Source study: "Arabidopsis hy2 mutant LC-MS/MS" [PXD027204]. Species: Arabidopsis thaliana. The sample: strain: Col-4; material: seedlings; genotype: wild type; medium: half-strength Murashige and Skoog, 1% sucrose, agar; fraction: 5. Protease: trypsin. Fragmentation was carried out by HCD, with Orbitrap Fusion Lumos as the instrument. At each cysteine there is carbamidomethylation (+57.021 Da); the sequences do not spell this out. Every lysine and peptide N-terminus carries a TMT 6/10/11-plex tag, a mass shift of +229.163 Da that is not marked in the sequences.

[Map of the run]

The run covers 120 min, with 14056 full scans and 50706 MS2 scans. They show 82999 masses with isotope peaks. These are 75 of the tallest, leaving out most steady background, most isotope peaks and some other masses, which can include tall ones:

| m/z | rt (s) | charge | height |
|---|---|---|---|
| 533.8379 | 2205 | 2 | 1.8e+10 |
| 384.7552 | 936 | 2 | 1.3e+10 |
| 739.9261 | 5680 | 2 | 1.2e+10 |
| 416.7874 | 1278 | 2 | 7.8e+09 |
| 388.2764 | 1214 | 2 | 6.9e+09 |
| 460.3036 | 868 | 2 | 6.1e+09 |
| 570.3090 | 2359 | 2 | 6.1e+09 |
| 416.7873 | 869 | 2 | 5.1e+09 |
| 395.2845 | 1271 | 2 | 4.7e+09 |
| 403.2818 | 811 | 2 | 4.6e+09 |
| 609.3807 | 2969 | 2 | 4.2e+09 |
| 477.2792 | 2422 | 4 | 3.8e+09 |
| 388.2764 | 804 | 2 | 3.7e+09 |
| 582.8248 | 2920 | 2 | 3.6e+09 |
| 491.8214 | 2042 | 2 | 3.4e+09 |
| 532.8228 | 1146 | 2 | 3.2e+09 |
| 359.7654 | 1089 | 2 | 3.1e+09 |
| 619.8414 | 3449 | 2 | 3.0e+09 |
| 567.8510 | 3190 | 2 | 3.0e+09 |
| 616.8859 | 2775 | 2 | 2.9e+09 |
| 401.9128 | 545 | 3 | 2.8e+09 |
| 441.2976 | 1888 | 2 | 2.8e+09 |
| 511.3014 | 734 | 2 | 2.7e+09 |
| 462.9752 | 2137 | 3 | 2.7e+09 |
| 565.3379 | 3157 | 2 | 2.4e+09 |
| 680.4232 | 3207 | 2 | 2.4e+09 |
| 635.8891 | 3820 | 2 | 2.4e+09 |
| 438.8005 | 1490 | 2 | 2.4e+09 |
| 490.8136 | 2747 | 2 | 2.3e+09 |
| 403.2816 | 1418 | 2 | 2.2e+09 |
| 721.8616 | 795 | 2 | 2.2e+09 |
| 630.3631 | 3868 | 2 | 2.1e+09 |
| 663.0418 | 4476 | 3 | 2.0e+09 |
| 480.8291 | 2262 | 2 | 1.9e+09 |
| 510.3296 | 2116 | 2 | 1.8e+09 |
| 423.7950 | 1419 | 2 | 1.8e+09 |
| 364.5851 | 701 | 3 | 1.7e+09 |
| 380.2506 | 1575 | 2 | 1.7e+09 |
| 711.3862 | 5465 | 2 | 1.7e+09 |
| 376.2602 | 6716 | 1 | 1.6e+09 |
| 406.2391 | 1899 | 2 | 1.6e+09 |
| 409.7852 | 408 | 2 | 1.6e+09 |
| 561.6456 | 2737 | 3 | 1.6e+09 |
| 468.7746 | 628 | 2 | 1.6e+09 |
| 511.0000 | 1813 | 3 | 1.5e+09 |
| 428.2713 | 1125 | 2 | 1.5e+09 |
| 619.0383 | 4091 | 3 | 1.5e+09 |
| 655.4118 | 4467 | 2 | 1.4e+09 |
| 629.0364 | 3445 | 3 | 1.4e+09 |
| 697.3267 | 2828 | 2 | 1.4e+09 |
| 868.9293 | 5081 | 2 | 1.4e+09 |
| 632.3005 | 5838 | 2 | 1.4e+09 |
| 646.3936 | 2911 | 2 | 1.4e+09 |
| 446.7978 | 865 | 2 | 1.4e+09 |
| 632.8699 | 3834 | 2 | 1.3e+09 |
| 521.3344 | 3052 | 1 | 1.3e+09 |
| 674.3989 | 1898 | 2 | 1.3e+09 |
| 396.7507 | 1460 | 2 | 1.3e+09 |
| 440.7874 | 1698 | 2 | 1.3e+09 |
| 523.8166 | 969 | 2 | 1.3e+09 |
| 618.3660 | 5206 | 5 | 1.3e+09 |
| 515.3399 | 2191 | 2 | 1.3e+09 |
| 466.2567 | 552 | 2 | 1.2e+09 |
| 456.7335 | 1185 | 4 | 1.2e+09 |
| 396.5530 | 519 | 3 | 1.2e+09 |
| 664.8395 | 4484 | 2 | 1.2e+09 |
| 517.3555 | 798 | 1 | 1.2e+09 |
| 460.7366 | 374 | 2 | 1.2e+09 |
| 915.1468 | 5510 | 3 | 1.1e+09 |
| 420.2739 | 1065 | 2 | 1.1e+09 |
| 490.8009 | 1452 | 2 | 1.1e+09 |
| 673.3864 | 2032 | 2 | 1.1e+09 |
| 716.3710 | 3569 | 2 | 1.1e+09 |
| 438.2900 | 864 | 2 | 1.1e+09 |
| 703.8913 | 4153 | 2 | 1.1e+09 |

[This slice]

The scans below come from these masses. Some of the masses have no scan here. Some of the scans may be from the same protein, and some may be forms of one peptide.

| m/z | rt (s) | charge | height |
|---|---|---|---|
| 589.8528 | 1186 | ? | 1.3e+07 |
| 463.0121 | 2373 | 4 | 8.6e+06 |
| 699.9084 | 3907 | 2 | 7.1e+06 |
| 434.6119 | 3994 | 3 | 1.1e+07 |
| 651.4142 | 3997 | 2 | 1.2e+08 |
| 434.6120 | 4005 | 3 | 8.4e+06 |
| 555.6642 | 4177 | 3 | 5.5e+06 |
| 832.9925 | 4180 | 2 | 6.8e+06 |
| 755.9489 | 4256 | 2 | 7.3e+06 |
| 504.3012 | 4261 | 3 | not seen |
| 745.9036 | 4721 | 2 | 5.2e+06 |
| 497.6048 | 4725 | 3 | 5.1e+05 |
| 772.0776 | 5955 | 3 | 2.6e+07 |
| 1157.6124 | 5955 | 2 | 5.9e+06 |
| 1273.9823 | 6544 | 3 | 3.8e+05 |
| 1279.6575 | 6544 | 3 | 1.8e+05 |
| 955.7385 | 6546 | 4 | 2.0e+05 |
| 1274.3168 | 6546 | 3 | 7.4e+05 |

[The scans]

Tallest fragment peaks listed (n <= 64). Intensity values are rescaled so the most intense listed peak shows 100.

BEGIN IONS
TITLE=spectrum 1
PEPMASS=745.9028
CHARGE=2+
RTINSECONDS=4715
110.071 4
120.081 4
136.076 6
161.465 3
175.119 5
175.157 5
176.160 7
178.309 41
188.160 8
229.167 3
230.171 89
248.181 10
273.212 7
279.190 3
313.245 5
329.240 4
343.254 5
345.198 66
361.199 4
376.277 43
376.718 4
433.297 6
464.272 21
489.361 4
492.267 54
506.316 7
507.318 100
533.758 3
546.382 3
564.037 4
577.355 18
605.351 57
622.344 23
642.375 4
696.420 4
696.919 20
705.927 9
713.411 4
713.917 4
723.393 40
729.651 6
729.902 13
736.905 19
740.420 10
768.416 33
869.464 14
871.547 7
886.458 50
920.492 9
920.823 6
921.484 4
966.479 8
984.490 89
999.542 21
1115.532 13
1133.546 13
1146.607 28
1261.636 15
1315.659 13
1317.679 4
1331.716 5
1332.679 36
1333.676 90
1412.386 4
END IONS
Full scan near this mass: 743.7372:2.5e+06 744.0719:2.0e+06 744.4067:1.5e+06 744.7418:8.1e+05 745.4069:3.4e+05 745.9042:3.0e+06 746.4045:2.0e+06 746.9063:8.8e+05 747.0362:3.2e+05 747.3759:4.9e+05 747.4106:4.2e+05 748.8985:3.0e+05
Peptide matches: {"DFLYTDMK": "secure"}
Protein: Putative ion channel POLLUX-like 1 (At5g02940, Q8VZM7)
Fragment ions:
ion	m/z
y1 +K	376.277
y2 +M	507.318
y3 +D	622.344
y4 +T	723.393
y5 +Y	886.458
y6 +L	999.542
y7 +F	1146.607
b1 +D	345.198
b2 +F	492.267
b3 +L	605.351
b4 +Y	768.416
b5 +T	869.464
b6 +D	984.490
b7 +M	1115.532
b6-H2O	966.479
a2	464.272
a3	577.355
a4	740.420
precursor-H2O^2	736.905
imm(F)	120.081
imm(Y)	136.076
cleaved tag	230.171

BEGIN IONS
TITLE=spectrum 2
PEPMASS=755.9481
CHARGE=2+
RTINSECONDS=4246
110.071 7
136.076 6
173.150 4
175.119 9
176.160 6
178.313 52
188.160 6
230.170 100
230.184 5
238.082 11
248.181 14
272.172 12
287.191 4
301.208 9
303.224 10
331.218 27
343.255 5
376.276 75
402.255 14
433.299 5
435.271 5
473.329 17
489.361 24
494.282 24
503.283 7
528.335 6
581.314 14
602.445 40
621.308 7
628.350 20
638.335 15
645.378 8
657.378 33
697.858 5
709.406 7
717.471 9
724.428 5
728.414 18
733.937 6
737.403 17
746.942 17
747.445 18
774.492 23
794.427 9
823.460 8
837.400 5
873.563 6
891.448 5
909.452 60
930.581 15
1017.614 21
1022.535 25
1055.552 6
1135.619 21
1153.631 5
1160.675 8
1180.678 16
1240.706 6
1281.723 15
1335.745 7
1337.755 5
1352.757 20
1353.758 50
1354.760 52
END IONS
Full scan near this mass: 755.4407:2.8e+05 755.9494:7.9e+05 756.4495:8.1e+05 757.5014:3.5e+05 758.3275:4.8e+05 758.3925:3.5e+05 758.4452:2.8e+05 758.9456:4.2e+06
Peptide matches: {"TYSGVGDLIK": "secure"}
Protein: Protein DMP2 (DMP2, Q9LVF1)
Fragment ions:
ion	m/z
y1 +K	376.276
y2 +I	489.361
y3 +L	602.445
y4 +D	717.471
y5 +G	774.492
y6 +V	873.563
y7 +G	930.581
y8 +S	1017.614
y9 +Y	1180.678
b1 +T	331.218
b2 +Y	494.282
b3 +S	581.314
b4 +G	638.335
b5 +V	737.403
b6 +G	794.427
b7 +D	909.452
b8 +L	1022.535
b9 +I	1135.619
b7-H2O	891.448
a1	303.224
a5	709.406
precursor-H2O^2	746.942
imm(Y)	136.076
cleaved tag	230.170
precursor-H2O^2 iso1	747.445

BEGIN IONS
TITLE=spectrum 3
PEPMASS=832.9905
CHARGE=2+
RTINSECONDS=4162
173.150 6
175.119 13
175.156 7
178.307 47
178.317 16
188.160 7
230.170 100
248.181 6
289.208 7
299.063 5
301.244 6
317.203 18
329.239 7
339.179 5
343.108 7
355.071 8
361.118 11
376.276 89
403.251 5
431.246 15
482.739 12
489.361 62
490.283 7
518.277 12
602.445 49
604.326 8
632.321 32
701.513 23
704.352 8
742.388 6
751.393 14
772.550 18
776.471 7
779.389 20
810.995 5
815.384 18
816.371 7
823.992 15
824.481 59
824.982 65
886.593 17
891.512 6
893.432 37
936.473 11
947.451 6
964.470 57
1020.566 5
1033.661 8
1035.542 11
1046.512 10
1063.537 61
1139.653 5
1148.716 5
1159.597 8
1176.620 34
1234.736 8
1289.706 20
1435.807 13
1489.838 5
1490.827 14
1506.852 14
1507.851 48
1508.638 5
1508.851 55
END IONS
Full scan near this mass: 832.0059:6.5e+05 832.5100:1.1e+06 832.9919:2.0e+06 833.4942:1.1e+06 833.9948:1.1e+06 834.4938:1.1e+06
Peptide matches: {"SNSNFNAVILK": "secure"}
Protein: Large ribosomal subunit protein eL18x (RPL18C, Q940B0)
Fragment ions:
ion	m/z
y1 +K	376.276
y2 +L	489.361
y3 +I	602.445
y4 +V	701.513
y5 +A	772.550
y6 +N	886.593
y7 +F	1033.661
y9 +SN	1234.736
b1 +S	317.203
b2 +N	431.246
b3 +S	518.277
b4 +N	632.321
b5 +F	779.389
b6 +N	893.432
b7 +A	964.470
b8 +V	1063.537
b9 +I	1176.620
b10 +L	1289.706
b7-NH3	947.451
b8-NH3	1046.512
b9-NH3	1159.597
a1	289.208
a2	403.251
a3	490.283
a4	604.326
a5	751.393
a7	936.473
a8	1035.542
precursor-H2O^2	823.992
precursor-NH3^2	824.481
cleaved tag	230.170
precursor-NH3^2 iso1	824.982

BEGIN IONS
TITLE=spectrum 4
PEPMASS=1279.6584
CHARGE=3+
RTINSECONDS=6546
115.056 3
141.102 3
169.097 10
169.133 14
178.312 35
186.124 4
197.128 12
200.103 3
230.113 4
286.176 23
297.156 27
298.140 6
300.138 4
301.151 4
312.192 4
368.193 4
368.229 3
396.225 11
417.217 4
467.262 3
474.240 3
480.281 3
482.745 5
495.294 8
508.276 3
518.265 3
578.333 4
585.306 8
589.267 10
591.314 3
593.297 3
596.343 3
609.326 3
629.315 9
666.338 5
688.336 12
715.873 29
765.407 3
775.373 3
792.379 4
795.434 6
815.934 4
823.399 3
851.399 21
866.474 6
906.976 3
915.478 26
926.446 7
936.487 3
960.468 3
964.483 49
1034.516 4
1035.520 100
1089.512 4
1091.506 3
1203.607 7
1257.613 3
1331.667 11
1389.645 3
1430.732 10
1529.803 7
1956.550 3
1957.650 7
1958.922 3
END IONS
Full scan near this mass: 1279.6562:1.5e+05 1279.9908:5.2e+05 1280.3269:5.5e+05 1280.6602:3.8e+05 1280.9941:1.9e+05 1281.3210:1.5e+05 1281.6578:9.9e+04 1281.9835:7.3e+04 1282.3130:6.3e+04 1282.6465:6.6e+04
Peptide matches: {"EDDVYIAPAQVVTQAAFVP(ox)EAPLTTTDYPAMPVA via the M+1 peak": "uncertain", "EDDVYIAPAQVVTQAAFVPEAP(ox)LTTTDYPAMPVA via the M+1 peak": "uncertain"}
Positional isomers that this scan does not fully resolve.
Protein: Small ribosomal subunit protein uS3x (RPS3C, Q9FJA6)
Fragment ions (first sequence):
ion	m/z
y3 +PVA	286.176
y4 +M	417.217
y6 +PA	585.306
b2 +ED	474.240
b3 +D	589.267
b4 +V	688.336
b5 +Y	851.399
b6 +I	964.483
b7 +A	1035.520
b9 +PA	1203.607
b10 +Q	1331.667
b11 +V	1430.732
b12 +V	1529.803
a5	823.399
a6	936.487
AP-CO internal	141.102
AP internal	169.097
PV-CO internal	169.133
PV internal	197.128
AQ internal	200.103
TQ internal	230.113
PAQ internal	297.156
EAP internal	298.140
PAM internal	300.138
TQA internal	301.151
PLT internal	312.192
APAQ internal	368.193
PAQV internal	396.225
PAQVV internal	495.294
PAQVVT internal	596.343
PLTTTD internal	629.315

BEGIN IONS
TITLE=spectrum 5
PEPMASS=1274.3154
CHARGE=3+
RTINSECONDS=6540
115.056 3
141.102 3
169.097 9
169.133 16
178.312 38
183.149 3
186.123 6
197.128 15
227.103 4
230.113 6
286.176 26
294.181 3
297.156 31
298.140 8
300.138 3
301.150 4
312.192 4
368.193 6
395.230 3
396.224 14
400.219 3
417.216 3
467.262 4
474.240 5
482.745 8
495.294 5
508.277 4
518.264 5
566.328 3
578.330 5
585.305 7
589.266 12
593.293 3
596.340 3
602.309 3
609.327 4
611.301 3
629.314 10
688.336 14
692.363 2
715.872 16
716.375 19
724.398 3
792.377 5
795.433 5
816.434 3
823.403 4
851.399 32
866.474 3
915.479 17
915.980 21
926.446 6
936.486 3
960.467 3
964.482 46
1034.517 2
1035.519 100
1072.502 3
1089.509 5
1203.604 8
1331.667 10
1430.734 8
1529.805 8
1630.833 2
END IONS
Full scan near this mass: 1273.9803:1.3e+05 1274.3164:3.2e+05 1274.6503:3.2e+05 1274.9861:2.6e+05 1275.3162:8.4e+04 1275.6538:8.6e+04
Peptide matches: {"EDDVYIAPAQVVTQAAFVPEAPLTTTDYPAMPVA via the M+1 peak": "probable"}
Protein: Small ribosomal subunit protein uS3x (RPS3C, Q9FJA6)
Fragment ions:
ion	m/z
y3 +PVA	286.176
y4 +M	417.216
y6 +PA	585.305
b2 +ED	474.240
b3 +D	589.266
b4 +V	688.336
b5 +Y	851.399
b6 +I	964.482
b7 +A	1035.519
b9 +PA	1203.604
b10 +Q	1331.667
b11 +V	1430.734
b12 +V	1529.805
a5	823.403
a6	936.486
AP-CO internal	141.102
AP internal	169.097
VP-CO internal	169.133
VP internal	197.128
PE internal	227.103
TQ internal	230.113
PLT-H2O internal	294.181
PAQ internal	297.156
PEA internal	298.140
PAM internal	300.138
TQA internal	301.150
PLT internal	312.192
APAQ internal	368.193
PAQV internal	396.224
VTQA internal	400.219
PAQVV internal	495.294
PEAPL internal	508.277
PAQVVT internal	596.340
PEAPLT internal	609.327
PLTTTD internal	629.314

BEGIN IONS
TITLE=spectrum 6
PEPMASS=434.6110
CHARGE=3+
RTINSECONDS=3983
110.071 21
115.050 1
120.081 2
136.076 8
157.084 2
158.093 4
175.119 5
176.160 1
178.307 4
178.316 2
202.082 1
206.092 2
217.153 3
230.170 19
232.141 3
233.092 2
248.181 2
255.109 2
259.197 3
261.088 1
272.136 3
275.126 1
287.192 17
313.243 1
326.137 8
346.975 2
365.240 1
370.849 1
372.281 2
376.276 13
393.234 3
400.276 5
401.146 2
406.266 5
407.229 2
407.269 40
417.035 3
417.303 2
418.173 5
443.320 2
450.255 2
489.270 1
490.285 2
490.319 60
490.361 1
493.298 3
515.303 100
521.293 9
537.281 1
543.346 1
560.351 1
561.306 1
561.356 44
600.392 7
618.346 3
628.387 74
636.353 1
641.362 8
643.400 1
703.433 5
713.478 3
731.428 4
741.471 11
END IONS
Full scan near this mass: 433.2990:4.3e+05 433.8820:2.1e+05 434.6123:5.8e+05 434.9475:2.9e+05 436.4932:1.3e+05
Peptide matches: {"GIDLIAGGK": "secure"}
Protein: Large ribosomal subunit protein eL18x (RPL18C, Q940B0) (or a close relative)
Fragment ions:
ion	m/z
y1 +K	376.276
y2^2 +G	217.153
y3 +G	490.319
y4 +A	561.356
b1 +G	287.192
b2 +I	400.276
b3 +D	515.303
b4 +L	628.387
b5 +I	741.471
y4-H2O	543.346
a1	259.197
a2	372.281
a4	600.392
a5	713.478
GG internal	115.050
cleaved tag	230.170

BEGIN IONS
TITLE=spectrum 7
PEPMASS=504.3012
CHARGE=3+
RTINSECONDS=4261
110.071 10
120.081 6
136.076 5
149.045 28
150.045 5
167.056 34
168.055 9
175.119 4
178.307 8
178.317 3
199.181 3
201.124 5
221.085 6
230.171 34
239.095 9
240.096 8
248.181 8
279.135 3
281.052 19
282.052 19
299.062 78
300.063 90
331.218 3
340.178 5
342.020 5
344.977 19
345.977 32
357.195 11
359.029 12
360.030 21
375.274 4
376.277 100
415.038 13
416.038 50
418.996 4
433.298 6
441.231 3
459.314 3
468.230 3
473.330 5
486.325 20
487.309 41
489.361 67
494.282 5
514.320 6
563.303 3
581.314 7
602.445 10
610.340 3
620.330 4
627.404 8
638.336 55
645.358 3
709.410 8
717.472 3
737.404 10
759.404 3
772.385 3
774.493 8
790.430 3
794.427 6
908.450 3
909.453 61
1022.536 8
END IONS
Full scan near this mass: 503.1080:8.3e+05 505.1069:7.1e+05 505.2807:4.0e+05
The same neutral mass as scan 2, in a different charge state and at about the same time. Recurring here: that scan's b6, b7, b8, y1, y2, y3, y4 and y5.
Peptide matches: {"TYSGVGDLIK": "secure"}
Protein: Protein DMP2 (DMP2, Q9LVF1)
Fragment ions:
ion	m/z
y1 +K	376.277
y2 +I	489.361
y3 +L	602.445
y4 +D	717.472
y5 +G	774.493
b1 +T	331.218
b2 +Y	494.282
b3 +S	581.314
b4 +G	638.336
b5 +V	737.404
b6 +G	794.427
b7 +D	909.453
b8 +L	1022.536
b3-H2O	563.303
b4-H2O	620.330
a4	610.340
a5	709.410
imm(Y)	136.076
cleaved tag	230.171

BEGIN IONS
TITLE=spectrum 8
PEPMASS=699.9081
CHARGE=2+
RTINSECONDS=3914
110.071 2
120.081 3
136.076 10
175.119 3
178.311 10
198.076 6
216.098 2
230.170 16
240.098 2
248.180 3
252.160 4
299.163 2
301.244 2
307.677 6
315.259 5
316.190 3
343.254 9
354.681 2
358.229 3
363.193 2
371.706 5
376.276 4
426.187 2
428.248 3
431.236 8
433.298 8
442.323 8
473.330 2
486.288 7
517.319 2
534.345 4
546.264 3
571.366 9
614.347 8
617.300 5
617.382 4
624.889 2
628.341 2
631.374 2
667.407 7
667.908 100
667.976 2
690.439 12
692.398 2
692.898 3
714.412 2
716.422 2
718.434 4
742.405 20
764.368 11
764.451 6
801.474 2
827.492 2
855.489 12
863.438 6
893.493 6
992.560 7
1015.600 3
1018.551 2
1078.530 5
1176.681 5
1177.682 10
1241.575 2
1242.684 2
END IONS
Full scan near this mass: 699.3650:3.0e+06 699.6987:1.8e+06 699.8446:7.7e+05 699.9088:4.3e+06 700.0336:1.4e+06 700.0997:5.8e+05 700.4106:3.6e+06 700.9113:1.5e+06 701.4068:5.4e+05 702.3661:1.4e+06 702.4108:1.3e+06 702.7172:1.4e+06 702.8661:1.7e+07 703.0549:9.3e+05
Peptide matches: {"LVEFM(ox)TGK": "probable"}
Protein: Large ribosomal subunit protein eL18x (RPL18C, Q940B0) (or a close relative)
Fragment ions:
ion	m/z
y1 +K	376.276
y2 +G	433.298
y3 +T	534.345
b1 +L	343.254
b2 +V	442.323
b3 +E	571.366
b4 +F	718.434
y3-NH3	517.319
y4-CH4SO	617.382
y5-CH4SO	764.451
y6-CH4SO	893.493
y7-CH4SO	992.560
b5-CH4SO	801.474
a1	315.259
a4	690.439
precursor-CH4SO^2	667.908
imm(F)	120.081
cleaved tag	230.170
Another precursor seems to contribute: QQQQLYSQVFADQQR/3 at m/z 699.36, with y1 175.119, y3 431.236, b2 486.288, y4 546.264, b3 614.347, y5 617.300, b4 742.405, y6 764.368, b5 855.489, y7 863.438, b6 1018.551, y9 1078.530

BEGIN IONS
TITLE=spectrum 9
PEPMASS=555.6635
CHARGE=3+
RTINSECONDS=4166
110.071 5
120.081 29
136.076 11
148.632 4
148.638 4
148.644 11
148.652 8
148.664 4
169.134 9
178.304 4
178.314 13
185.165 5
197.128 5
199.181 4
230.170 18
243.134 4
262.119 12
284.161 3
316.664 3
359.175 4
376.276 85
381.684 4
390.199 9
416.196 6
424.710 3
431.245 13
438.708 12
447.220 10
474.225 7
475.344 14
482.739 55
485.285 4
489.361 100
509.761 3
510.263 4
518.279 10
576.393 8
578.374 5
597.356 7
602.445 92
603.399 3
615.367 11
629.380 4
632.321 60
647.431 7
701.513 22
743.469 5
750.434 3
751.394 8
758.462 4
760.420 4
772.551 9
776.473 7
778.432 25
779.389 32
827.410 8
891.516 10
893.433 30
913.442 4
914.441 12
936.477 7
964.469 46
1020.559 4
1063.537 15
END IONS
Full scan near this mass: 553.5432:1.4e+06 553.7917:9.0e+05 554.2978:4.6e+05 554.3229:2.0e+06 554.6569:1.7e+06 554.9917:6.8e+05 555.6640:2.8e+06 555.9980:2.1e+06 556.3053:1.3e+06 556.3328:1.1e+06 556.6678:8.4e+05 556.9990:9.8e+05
Same neutral mass as scan 3, in a different charge state and at about the same time. Shared peaks include scan 3's b6, b7, b8, y1, y2, y3, y4 and y5.
Peptide matches: {"SNSNFNAVILK": "secure"}
Protein: Large ribosomal subunit protein eL18x (RPL18C, Q940B0)
Fragment ions:
ion	m/z
y1 +K	376.276
y2 +L	489.361
y3 +I	602.445
y4 +V	701.513
y5 +A	772.551
b2 +SN	431.245
b3 +S	518.279
b4 +N	632.321
b5 +F	779.389
b6 +N	893.433
b7 +A	964.469
b8 +V	1063.537
a5	751.394
a7	936.477
NF internal	262.119
imm(F)	120.081
cleaved tag	230.170

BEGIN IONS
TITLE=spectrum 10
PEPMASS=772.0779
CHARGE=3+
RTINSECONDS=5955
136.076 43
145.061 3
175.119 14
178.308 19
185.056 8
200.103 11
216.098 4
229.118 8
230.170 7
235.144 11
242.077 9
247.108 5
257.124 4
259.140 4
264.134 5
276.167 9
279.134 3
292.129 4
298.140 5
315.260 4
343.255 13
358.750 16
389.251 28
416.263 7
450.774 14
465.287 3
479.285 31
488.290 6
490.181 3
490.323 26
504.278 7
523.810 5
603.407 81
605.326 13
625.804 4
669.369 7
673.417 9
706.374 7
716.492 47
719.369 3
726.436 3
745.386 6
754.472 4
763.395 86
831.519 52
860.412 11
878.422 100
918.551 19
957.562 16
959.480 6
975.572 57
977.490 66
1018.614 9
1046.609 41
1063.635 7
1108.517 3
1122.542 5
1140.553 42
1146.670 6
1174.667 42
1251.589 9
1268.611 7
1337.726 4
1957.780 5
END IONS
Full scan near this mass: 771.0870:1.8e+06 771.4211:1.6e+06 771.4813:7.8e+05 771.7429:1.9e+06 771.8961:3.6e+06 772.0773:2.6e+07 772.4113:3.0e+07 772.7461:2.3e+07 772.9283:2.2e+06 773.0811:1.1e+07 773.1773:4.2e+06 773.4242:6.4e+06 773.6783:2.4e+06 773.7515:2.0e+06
Peptide matches: {"LFLLDSGAQYVDGTTDITR": "secure"}
Protein: Aminopeptidase P2 (APP2, Q8RY11)
Fragment ions:
ion	m/z
y1 +R	175.119
y2 +T	276.167
y3 +I	389.251
y4 +D	504.278
y5 +T	605.326
y6 +T	706.374
y7 +G	763.395
y8 +D	878.422
y9 +V	977.490
y10 +Y	1140.553
y11 +Q	1268.611
b1 +L	343.255
b2 +F	490.323
b3 +L	603.407
b4 +L	716.492
b5 +D	831.519
b6 +S	918.551
b7 +G	975.572
b8 +A	1046.609
b9 +Q	1174.667
b10 +Y	1337.726
y2-NH3	259.140
y7-H2O	745.386
y8-H2O	860.412
y9-H2O	959.480
y10-H2O	1122.542
y11-NH3	1251.589
y11-H2O^2	625.804
b7-H2O	957.562
a1	315.260
a8	1018.614
a9	1146.670
SG internal	145.061
AQ internal	200.103
SGA internal	216.098
LD internal	229.118
GAQ internal	257.124
QY-CO internal	264.134
QY internal	292.129
imm(Y)	136.076
cleaved tag	230.170

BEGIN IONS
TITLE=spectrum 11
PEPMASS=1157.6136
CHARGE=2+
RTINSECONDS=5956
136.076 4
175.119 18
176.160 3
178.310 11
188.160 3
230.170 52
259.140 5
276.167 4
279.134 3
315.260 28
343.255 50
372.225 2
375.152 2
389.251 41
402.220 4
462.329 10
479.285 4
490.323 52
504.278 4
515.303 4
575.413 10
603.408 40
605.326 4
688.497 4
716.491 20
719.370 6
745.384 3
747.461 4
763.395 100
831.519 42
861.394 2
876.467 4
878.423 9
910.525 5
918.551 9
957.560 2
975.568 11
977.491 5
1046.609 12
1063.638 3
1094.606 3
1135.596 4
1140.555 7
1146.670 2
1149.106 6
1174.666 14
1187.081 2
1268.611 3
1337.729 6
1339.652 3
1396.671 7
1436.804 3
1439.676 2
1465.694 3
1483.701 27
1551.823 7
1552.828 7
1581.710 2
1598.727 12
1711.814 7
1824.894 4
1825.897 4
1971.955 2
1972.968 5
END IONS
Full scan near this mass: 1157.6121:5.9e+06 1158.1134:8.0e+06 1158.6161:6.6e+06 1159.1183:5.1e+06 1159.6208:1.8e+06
The same neutral mass as scan 10, in a different charge state and at about the same time. The peaks in common include that scan's y3, y4, y5, y7, y8, y9, y10 and y11.
Peptide matches: {"LFLLDSGAQYVDGTTDITR": "secure"}
Protein: Aminopeptidase P2 (APP2, Q8RY11)
Fragment ions:
ion	m/z
y1 +R	175.119
y2 +T	276.167
y3 +I	389.251
y4 +D	504.278
y5 +T	605.326
y7 +GT	763.395
y8 +D	878.423
y9 +V	977.491
y10 +Y	1140.555
y11 +Q	1268.611
y12 +A	1339.652
y13 +G	1396.671
y14 +S	1483.701
y15 +D	1598.727
y16 +L	1711.814
y17 +L	1824.894
y18 +F	1971.955
b1 +L	343.255
b2 +F	490.323
b3 +L	603.408
b4 +L	716.491
b5 +D	831.519
b6 +S	918.551
b7 +G	975.568
b8 +A	1046.609
b9 +Q	1174.666
b10 +Y	1337.729
b11 +V	1436.804
b12 +D	1551.823
y2-NH3	259.140
y3-NH3	372.225
y7-H2O	745.384
y8-NH3	861.394
y14-H2O	1465.694
y15-NH3	1581.710
b7-H2O	957.560
a1	315.260
a2	462.329
a3	575.413
a4	688.497
a9	1146.670
precursor-NH3^2	1149.106
DGTT internal	375.152
imm(Y)	136.076
cleaved tag	230.170
b12 iso1	1552.828
y17 iso1	1825.897
y18 iso1	1972.968

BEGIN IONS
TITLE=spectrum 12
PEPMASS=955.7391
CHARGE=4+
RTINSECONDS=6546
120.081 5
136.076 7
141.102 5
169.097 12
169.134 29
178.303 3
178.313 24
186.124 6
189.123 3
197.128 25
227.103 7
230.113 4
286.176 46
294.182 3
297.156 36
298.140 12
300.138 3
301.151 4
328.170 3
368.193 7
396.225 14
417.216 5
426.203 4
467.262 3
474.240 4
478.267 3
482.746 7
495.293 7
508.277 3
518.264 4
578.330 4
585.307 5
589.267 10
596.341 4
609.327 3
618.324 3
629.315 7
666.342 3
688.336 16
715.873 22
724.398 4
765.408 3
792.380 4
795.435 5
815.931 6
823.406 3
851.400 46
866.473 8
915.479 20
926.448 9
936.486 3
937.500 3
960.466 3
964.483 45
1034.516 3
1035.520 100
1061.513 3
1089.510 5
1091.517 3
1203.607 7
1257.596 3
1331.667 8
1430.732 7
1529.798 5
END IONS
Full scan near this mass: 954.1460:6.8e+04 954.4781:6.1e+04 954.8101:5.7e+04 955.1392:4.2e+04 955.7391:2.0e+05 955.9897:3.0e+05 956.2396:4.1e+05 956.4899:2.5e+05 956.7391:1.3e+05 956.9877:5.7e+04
Peptide matches: {"EDDVYIAPAQVVTQAAFVPEAPLTTTDYPAMPVA": "probable"}
Protein: Small ribosomal subunit protein uS3x (RPS3C, Q9FJA6)
Fragment ions:
ion	m/z
y2 +VA	189.123
y3 +P	286.176
y4 +M	417.216
y6 +PA	585.307
b2 +ED	474.240
b3 +D	589.267
b4 +V	688.336
b5 +Y	851.400
b6 +I	964.483
b7 +A	1035.520
b9 +PA	1203.607
b10 +Q	1331.667
b11 +V	1430.732
b12 +V	1529.798
a5	823.406
a6	936.486
AP-CO internal	141.102
AP internal	169.097
VP-CO internal	169.134
VP internal	197.128
PE internal	227.103
TQ internal	230.113
PAQ internal	297.156
PEA internal	298.140
PAM internal	300.138
TQA internal	301.151
MPV internal	328.170
APAQ internal	368.193
PAQV internal	396.225
PAQVV internal	495.293
PEAPL internal	508.277
PAQVVT internal	596.341
PEAPLT internal	609.327
PLTTTD internal	629.315
imm(F)	120.081
imm(Y)	136.076

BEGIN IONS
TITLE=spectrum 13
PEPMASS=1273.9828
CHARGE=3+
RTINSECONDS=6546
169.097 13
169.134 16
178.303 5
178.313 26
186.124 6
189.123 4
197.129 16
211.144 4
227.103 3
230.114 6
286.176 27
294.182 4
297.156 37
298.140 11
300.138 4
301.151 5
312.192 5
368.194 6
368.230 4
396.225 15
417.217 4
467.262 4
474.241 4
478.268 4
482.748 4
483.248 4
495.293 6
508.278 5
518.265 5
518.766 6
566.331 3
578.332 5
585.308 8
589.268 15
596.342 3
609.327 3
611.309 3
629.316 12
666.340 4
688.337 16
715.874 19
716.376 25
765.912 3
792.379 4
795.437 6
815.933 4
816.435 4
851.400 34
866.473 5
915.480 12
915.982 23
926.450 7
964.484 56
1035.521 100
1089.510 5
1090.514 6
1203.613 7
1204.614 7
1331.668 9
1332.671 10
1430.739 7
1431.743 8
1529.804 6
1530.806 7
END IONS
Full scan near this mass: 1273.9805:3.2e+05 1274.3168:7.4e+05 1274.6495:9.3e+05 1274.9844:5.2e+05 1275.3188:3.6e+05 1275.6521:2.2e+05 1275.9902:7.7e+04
Same neutral mass as scan 12, at another charge and at about the same time. Recurring here: that scan's b9, b10, b11, b12, y2, y3, y4 and y6.
Peptide matches: {"EDDVYIAPAQVVTQAAFVPEAPLTTTDYPAMPVA": "probable"}
Protein: Small ribosomal subunit protein uS3x (RPS3C, Q9FJA6)
Fragment ions:
ion	m/z
y2 +VA	189.123
y3 +P	286.176
y4 +M	417.217
y6 +PA	585.308
b2 +ED	474.241
b3 +D	589.268
b4 +V	688.337
b5 +Y	851.400
b6 +I	964.484
b7 +A	1035.521
b9 +PA	1203.613
b10 +Q	1331.668
b11 +V	1430.739
b12 +V	1529.804
AP internal	169.097
VP-CO internal	169.134
VP internal	197.129
PL internal	211.144
PE internal	227.103
TQ internal	230.114
PLT-H2O internal	294.182
PAQ internal	297.156
PEA internal	298.140
PAM internal	300.138
TQA internal	301.151
PLT internal	312.192
APAQ internal	368.194
PAQV internal	396.225
PAQVV internal	495.293
PEAPL internal	508.278
PAQVVT internal	596.342
PEAPLT internal	609.327
PLTTTD internal	629.316
b9 iso1	1204.614
b10 iso1	1332.671
b11 iso1	1431.743
b12 iso1	1530.806

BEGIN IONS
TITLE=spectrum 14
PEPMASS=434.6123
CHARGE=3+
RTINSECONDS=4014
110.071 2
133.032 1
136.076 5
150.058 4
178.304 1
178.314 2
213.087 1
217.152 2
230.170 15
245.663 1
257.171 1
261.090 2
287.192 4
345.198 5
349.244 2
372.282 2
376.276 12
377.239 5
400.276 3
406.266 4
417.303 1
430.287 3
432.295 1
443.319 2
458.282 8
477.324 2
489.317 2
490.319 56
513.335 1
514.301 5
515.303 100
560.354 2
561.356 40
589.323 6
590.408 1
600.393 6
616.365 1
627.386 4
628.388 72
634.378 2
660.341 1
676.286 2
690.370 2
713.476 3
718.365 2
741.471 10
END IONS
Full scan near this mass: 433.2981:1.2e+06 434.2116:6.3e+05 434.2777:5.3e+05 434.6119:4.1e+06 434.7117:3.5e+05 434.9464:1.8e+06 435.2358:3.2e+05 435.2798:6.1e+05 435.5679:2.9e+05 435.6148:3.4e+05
The same precursor as scan 6. Recurring here: scan 6's b2, b3, b4, b5, y1, y2^2, y3 and y4.
Peptide matches: {"GIDLIAGGK": "secure"}
Protein: Large ribosomal subunit protein eL18x (RPL18C, Q940B0) (or a close relative)
Fragment ions:
ion	m/z
y1 +K	376.276
y2^2 +G	217.152
y3 +G	490.319
y3^2	245.663
y4 +A	561.356
b1 +G	287.192
b2 +I	400.276
b3 +D	515.303
b4 +L	628.388
b5 +I	741.471
a2	372.282
a4	600.393
a5	713.476
cleaved tag	230.170

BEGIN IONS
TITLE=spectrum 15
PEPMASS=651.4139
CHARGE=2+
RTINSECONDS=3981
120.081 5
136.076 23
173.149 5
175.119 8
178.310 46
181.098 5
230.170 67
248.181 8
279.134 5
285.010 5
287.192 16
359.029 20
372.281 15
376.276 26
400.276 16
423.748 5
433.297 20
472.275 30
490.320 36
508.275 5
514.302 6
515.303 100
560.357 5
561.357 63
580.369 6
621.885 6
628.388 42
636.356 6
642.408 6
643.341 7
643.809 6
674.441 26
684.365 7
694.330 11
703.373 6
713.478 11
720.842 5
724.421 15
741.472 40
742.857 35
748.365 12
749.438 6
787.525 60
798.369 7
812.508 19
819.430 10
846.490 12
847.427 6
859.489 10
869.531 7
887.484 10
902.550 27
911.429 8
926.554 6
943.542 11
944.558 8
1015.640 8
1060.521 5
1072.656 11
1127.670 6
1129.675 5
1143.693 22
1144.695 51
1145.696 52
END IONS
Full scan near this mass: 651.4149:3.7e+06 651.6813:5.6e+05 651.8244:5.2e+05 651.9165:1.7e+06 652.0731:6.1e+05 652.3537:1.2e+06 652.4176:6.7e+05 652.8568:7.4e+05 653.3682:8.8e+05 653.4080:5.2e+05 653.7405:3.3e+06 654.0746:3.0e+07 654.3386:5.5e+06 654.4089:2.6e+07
Same neutral mass as scan 14, at another charge. Shared peaks include that scan's b1, b2, b3, b4, b5, y1, y3 and y4.
Peptide matches: {"GIDLIAGGK": "secure"}
Protein: Large ribosomal subunit protein eL18x (RPL18C, Q940B0) (or a close relative)
Fragment ions:
ion	m/z
y1 +K	376.276
y2 +G	433.297
y3 +G	490.320
y4 +A	561.357
y5 +I	674.441
y6 +L	787.525
y7 +D	902.550
y8 +I	1015.640
b1 +G	287.192
b2 +I	400.276
b3 +D	515.303
b4 +L	628.388
b5 +I	741.472
b6 +A	812.508
b7 +G	869.531
b8 +G	926.554
a2	372.281
a5	713.478
precursor-H2O^2	642.408
cleaved tag	230.170

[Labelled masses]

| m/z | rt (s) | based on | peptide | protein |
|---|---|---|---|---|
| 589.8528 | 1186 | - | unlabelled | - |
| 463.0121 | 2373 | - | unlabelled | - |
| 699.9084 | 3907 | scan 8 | LVEFM(ox)TGK | RPL18C (or a close relative) |
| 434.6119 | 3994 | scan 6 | GIDLIAGGK | RPL18C (or a close relative) |
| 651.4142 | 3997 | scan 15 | GIDLIAGGK | RPL18C (or a close relative) |
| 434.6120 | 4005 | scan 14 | GIDLIAGGK | RPL18C (or a close relative) |
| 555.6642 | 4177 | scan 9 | SNSNFNAVILK | RPL18C |
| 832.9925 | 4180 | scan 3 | SNSNFNAVILK | RPL18C |
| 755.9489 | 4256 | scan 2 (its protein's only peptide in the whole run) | TYSGVGDLIK | DMP2 (rests on one peptide) |
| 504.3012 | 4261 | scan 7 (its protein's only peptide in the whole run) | TYSGVGDLIK | DMP2 (rests on one peptide) |
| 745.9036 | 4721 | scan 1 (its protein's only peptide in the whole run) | DFLYTDMK | At5g02940 (rests on one peptide) |
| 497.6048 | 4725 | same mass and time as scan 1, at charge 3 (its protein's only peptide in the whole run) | DFLYTDMK | At5g02940 (rests on one peptide) |
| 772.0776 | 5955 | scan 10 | LFLLDSGAQYVDGTTDITR | APP2 |
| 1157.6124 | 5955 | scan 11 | LFLLDSGAQYVDGTTDITR | APP2 |
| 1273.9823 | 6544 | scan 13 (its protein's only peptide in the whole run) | EDDVYIAPAQVVTQAAFVPEAPLTTTDYPAMPVA | RPS3C (rests on one peptide) |
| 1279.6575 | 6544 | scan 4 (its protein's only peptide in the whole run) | EDDVYIAPAQVVTQAAFVP(ox)EAPLTTTDYPAMPVA via the M+1 peak (site uncertain) | RPS3C (rests on one peptide) |
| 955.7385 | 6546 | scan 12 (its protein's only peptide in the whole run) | EDDVYIAPAQVVTQAAFVPEAPLTTTDYPAMPVA | RPS3C (rests on one peptide) |
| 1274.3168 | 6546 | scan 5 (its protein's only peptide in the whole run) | EDDVYIAPAQVVTQAAFVPEAPLTTTDYPAMPVA via the M+1 peak | RPS3C (rests on one peptide) |

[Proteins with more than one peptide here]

- Scans 3, 6, 8, 9, 14 and 15: 3 peptides of Large ribosomal subunit protein eL18x (RPL18C, Q940B0). These scans cover residues 2-10, 40-50 and 67-74 of its 187 residues. 2 of the peptides could also come from a close relative.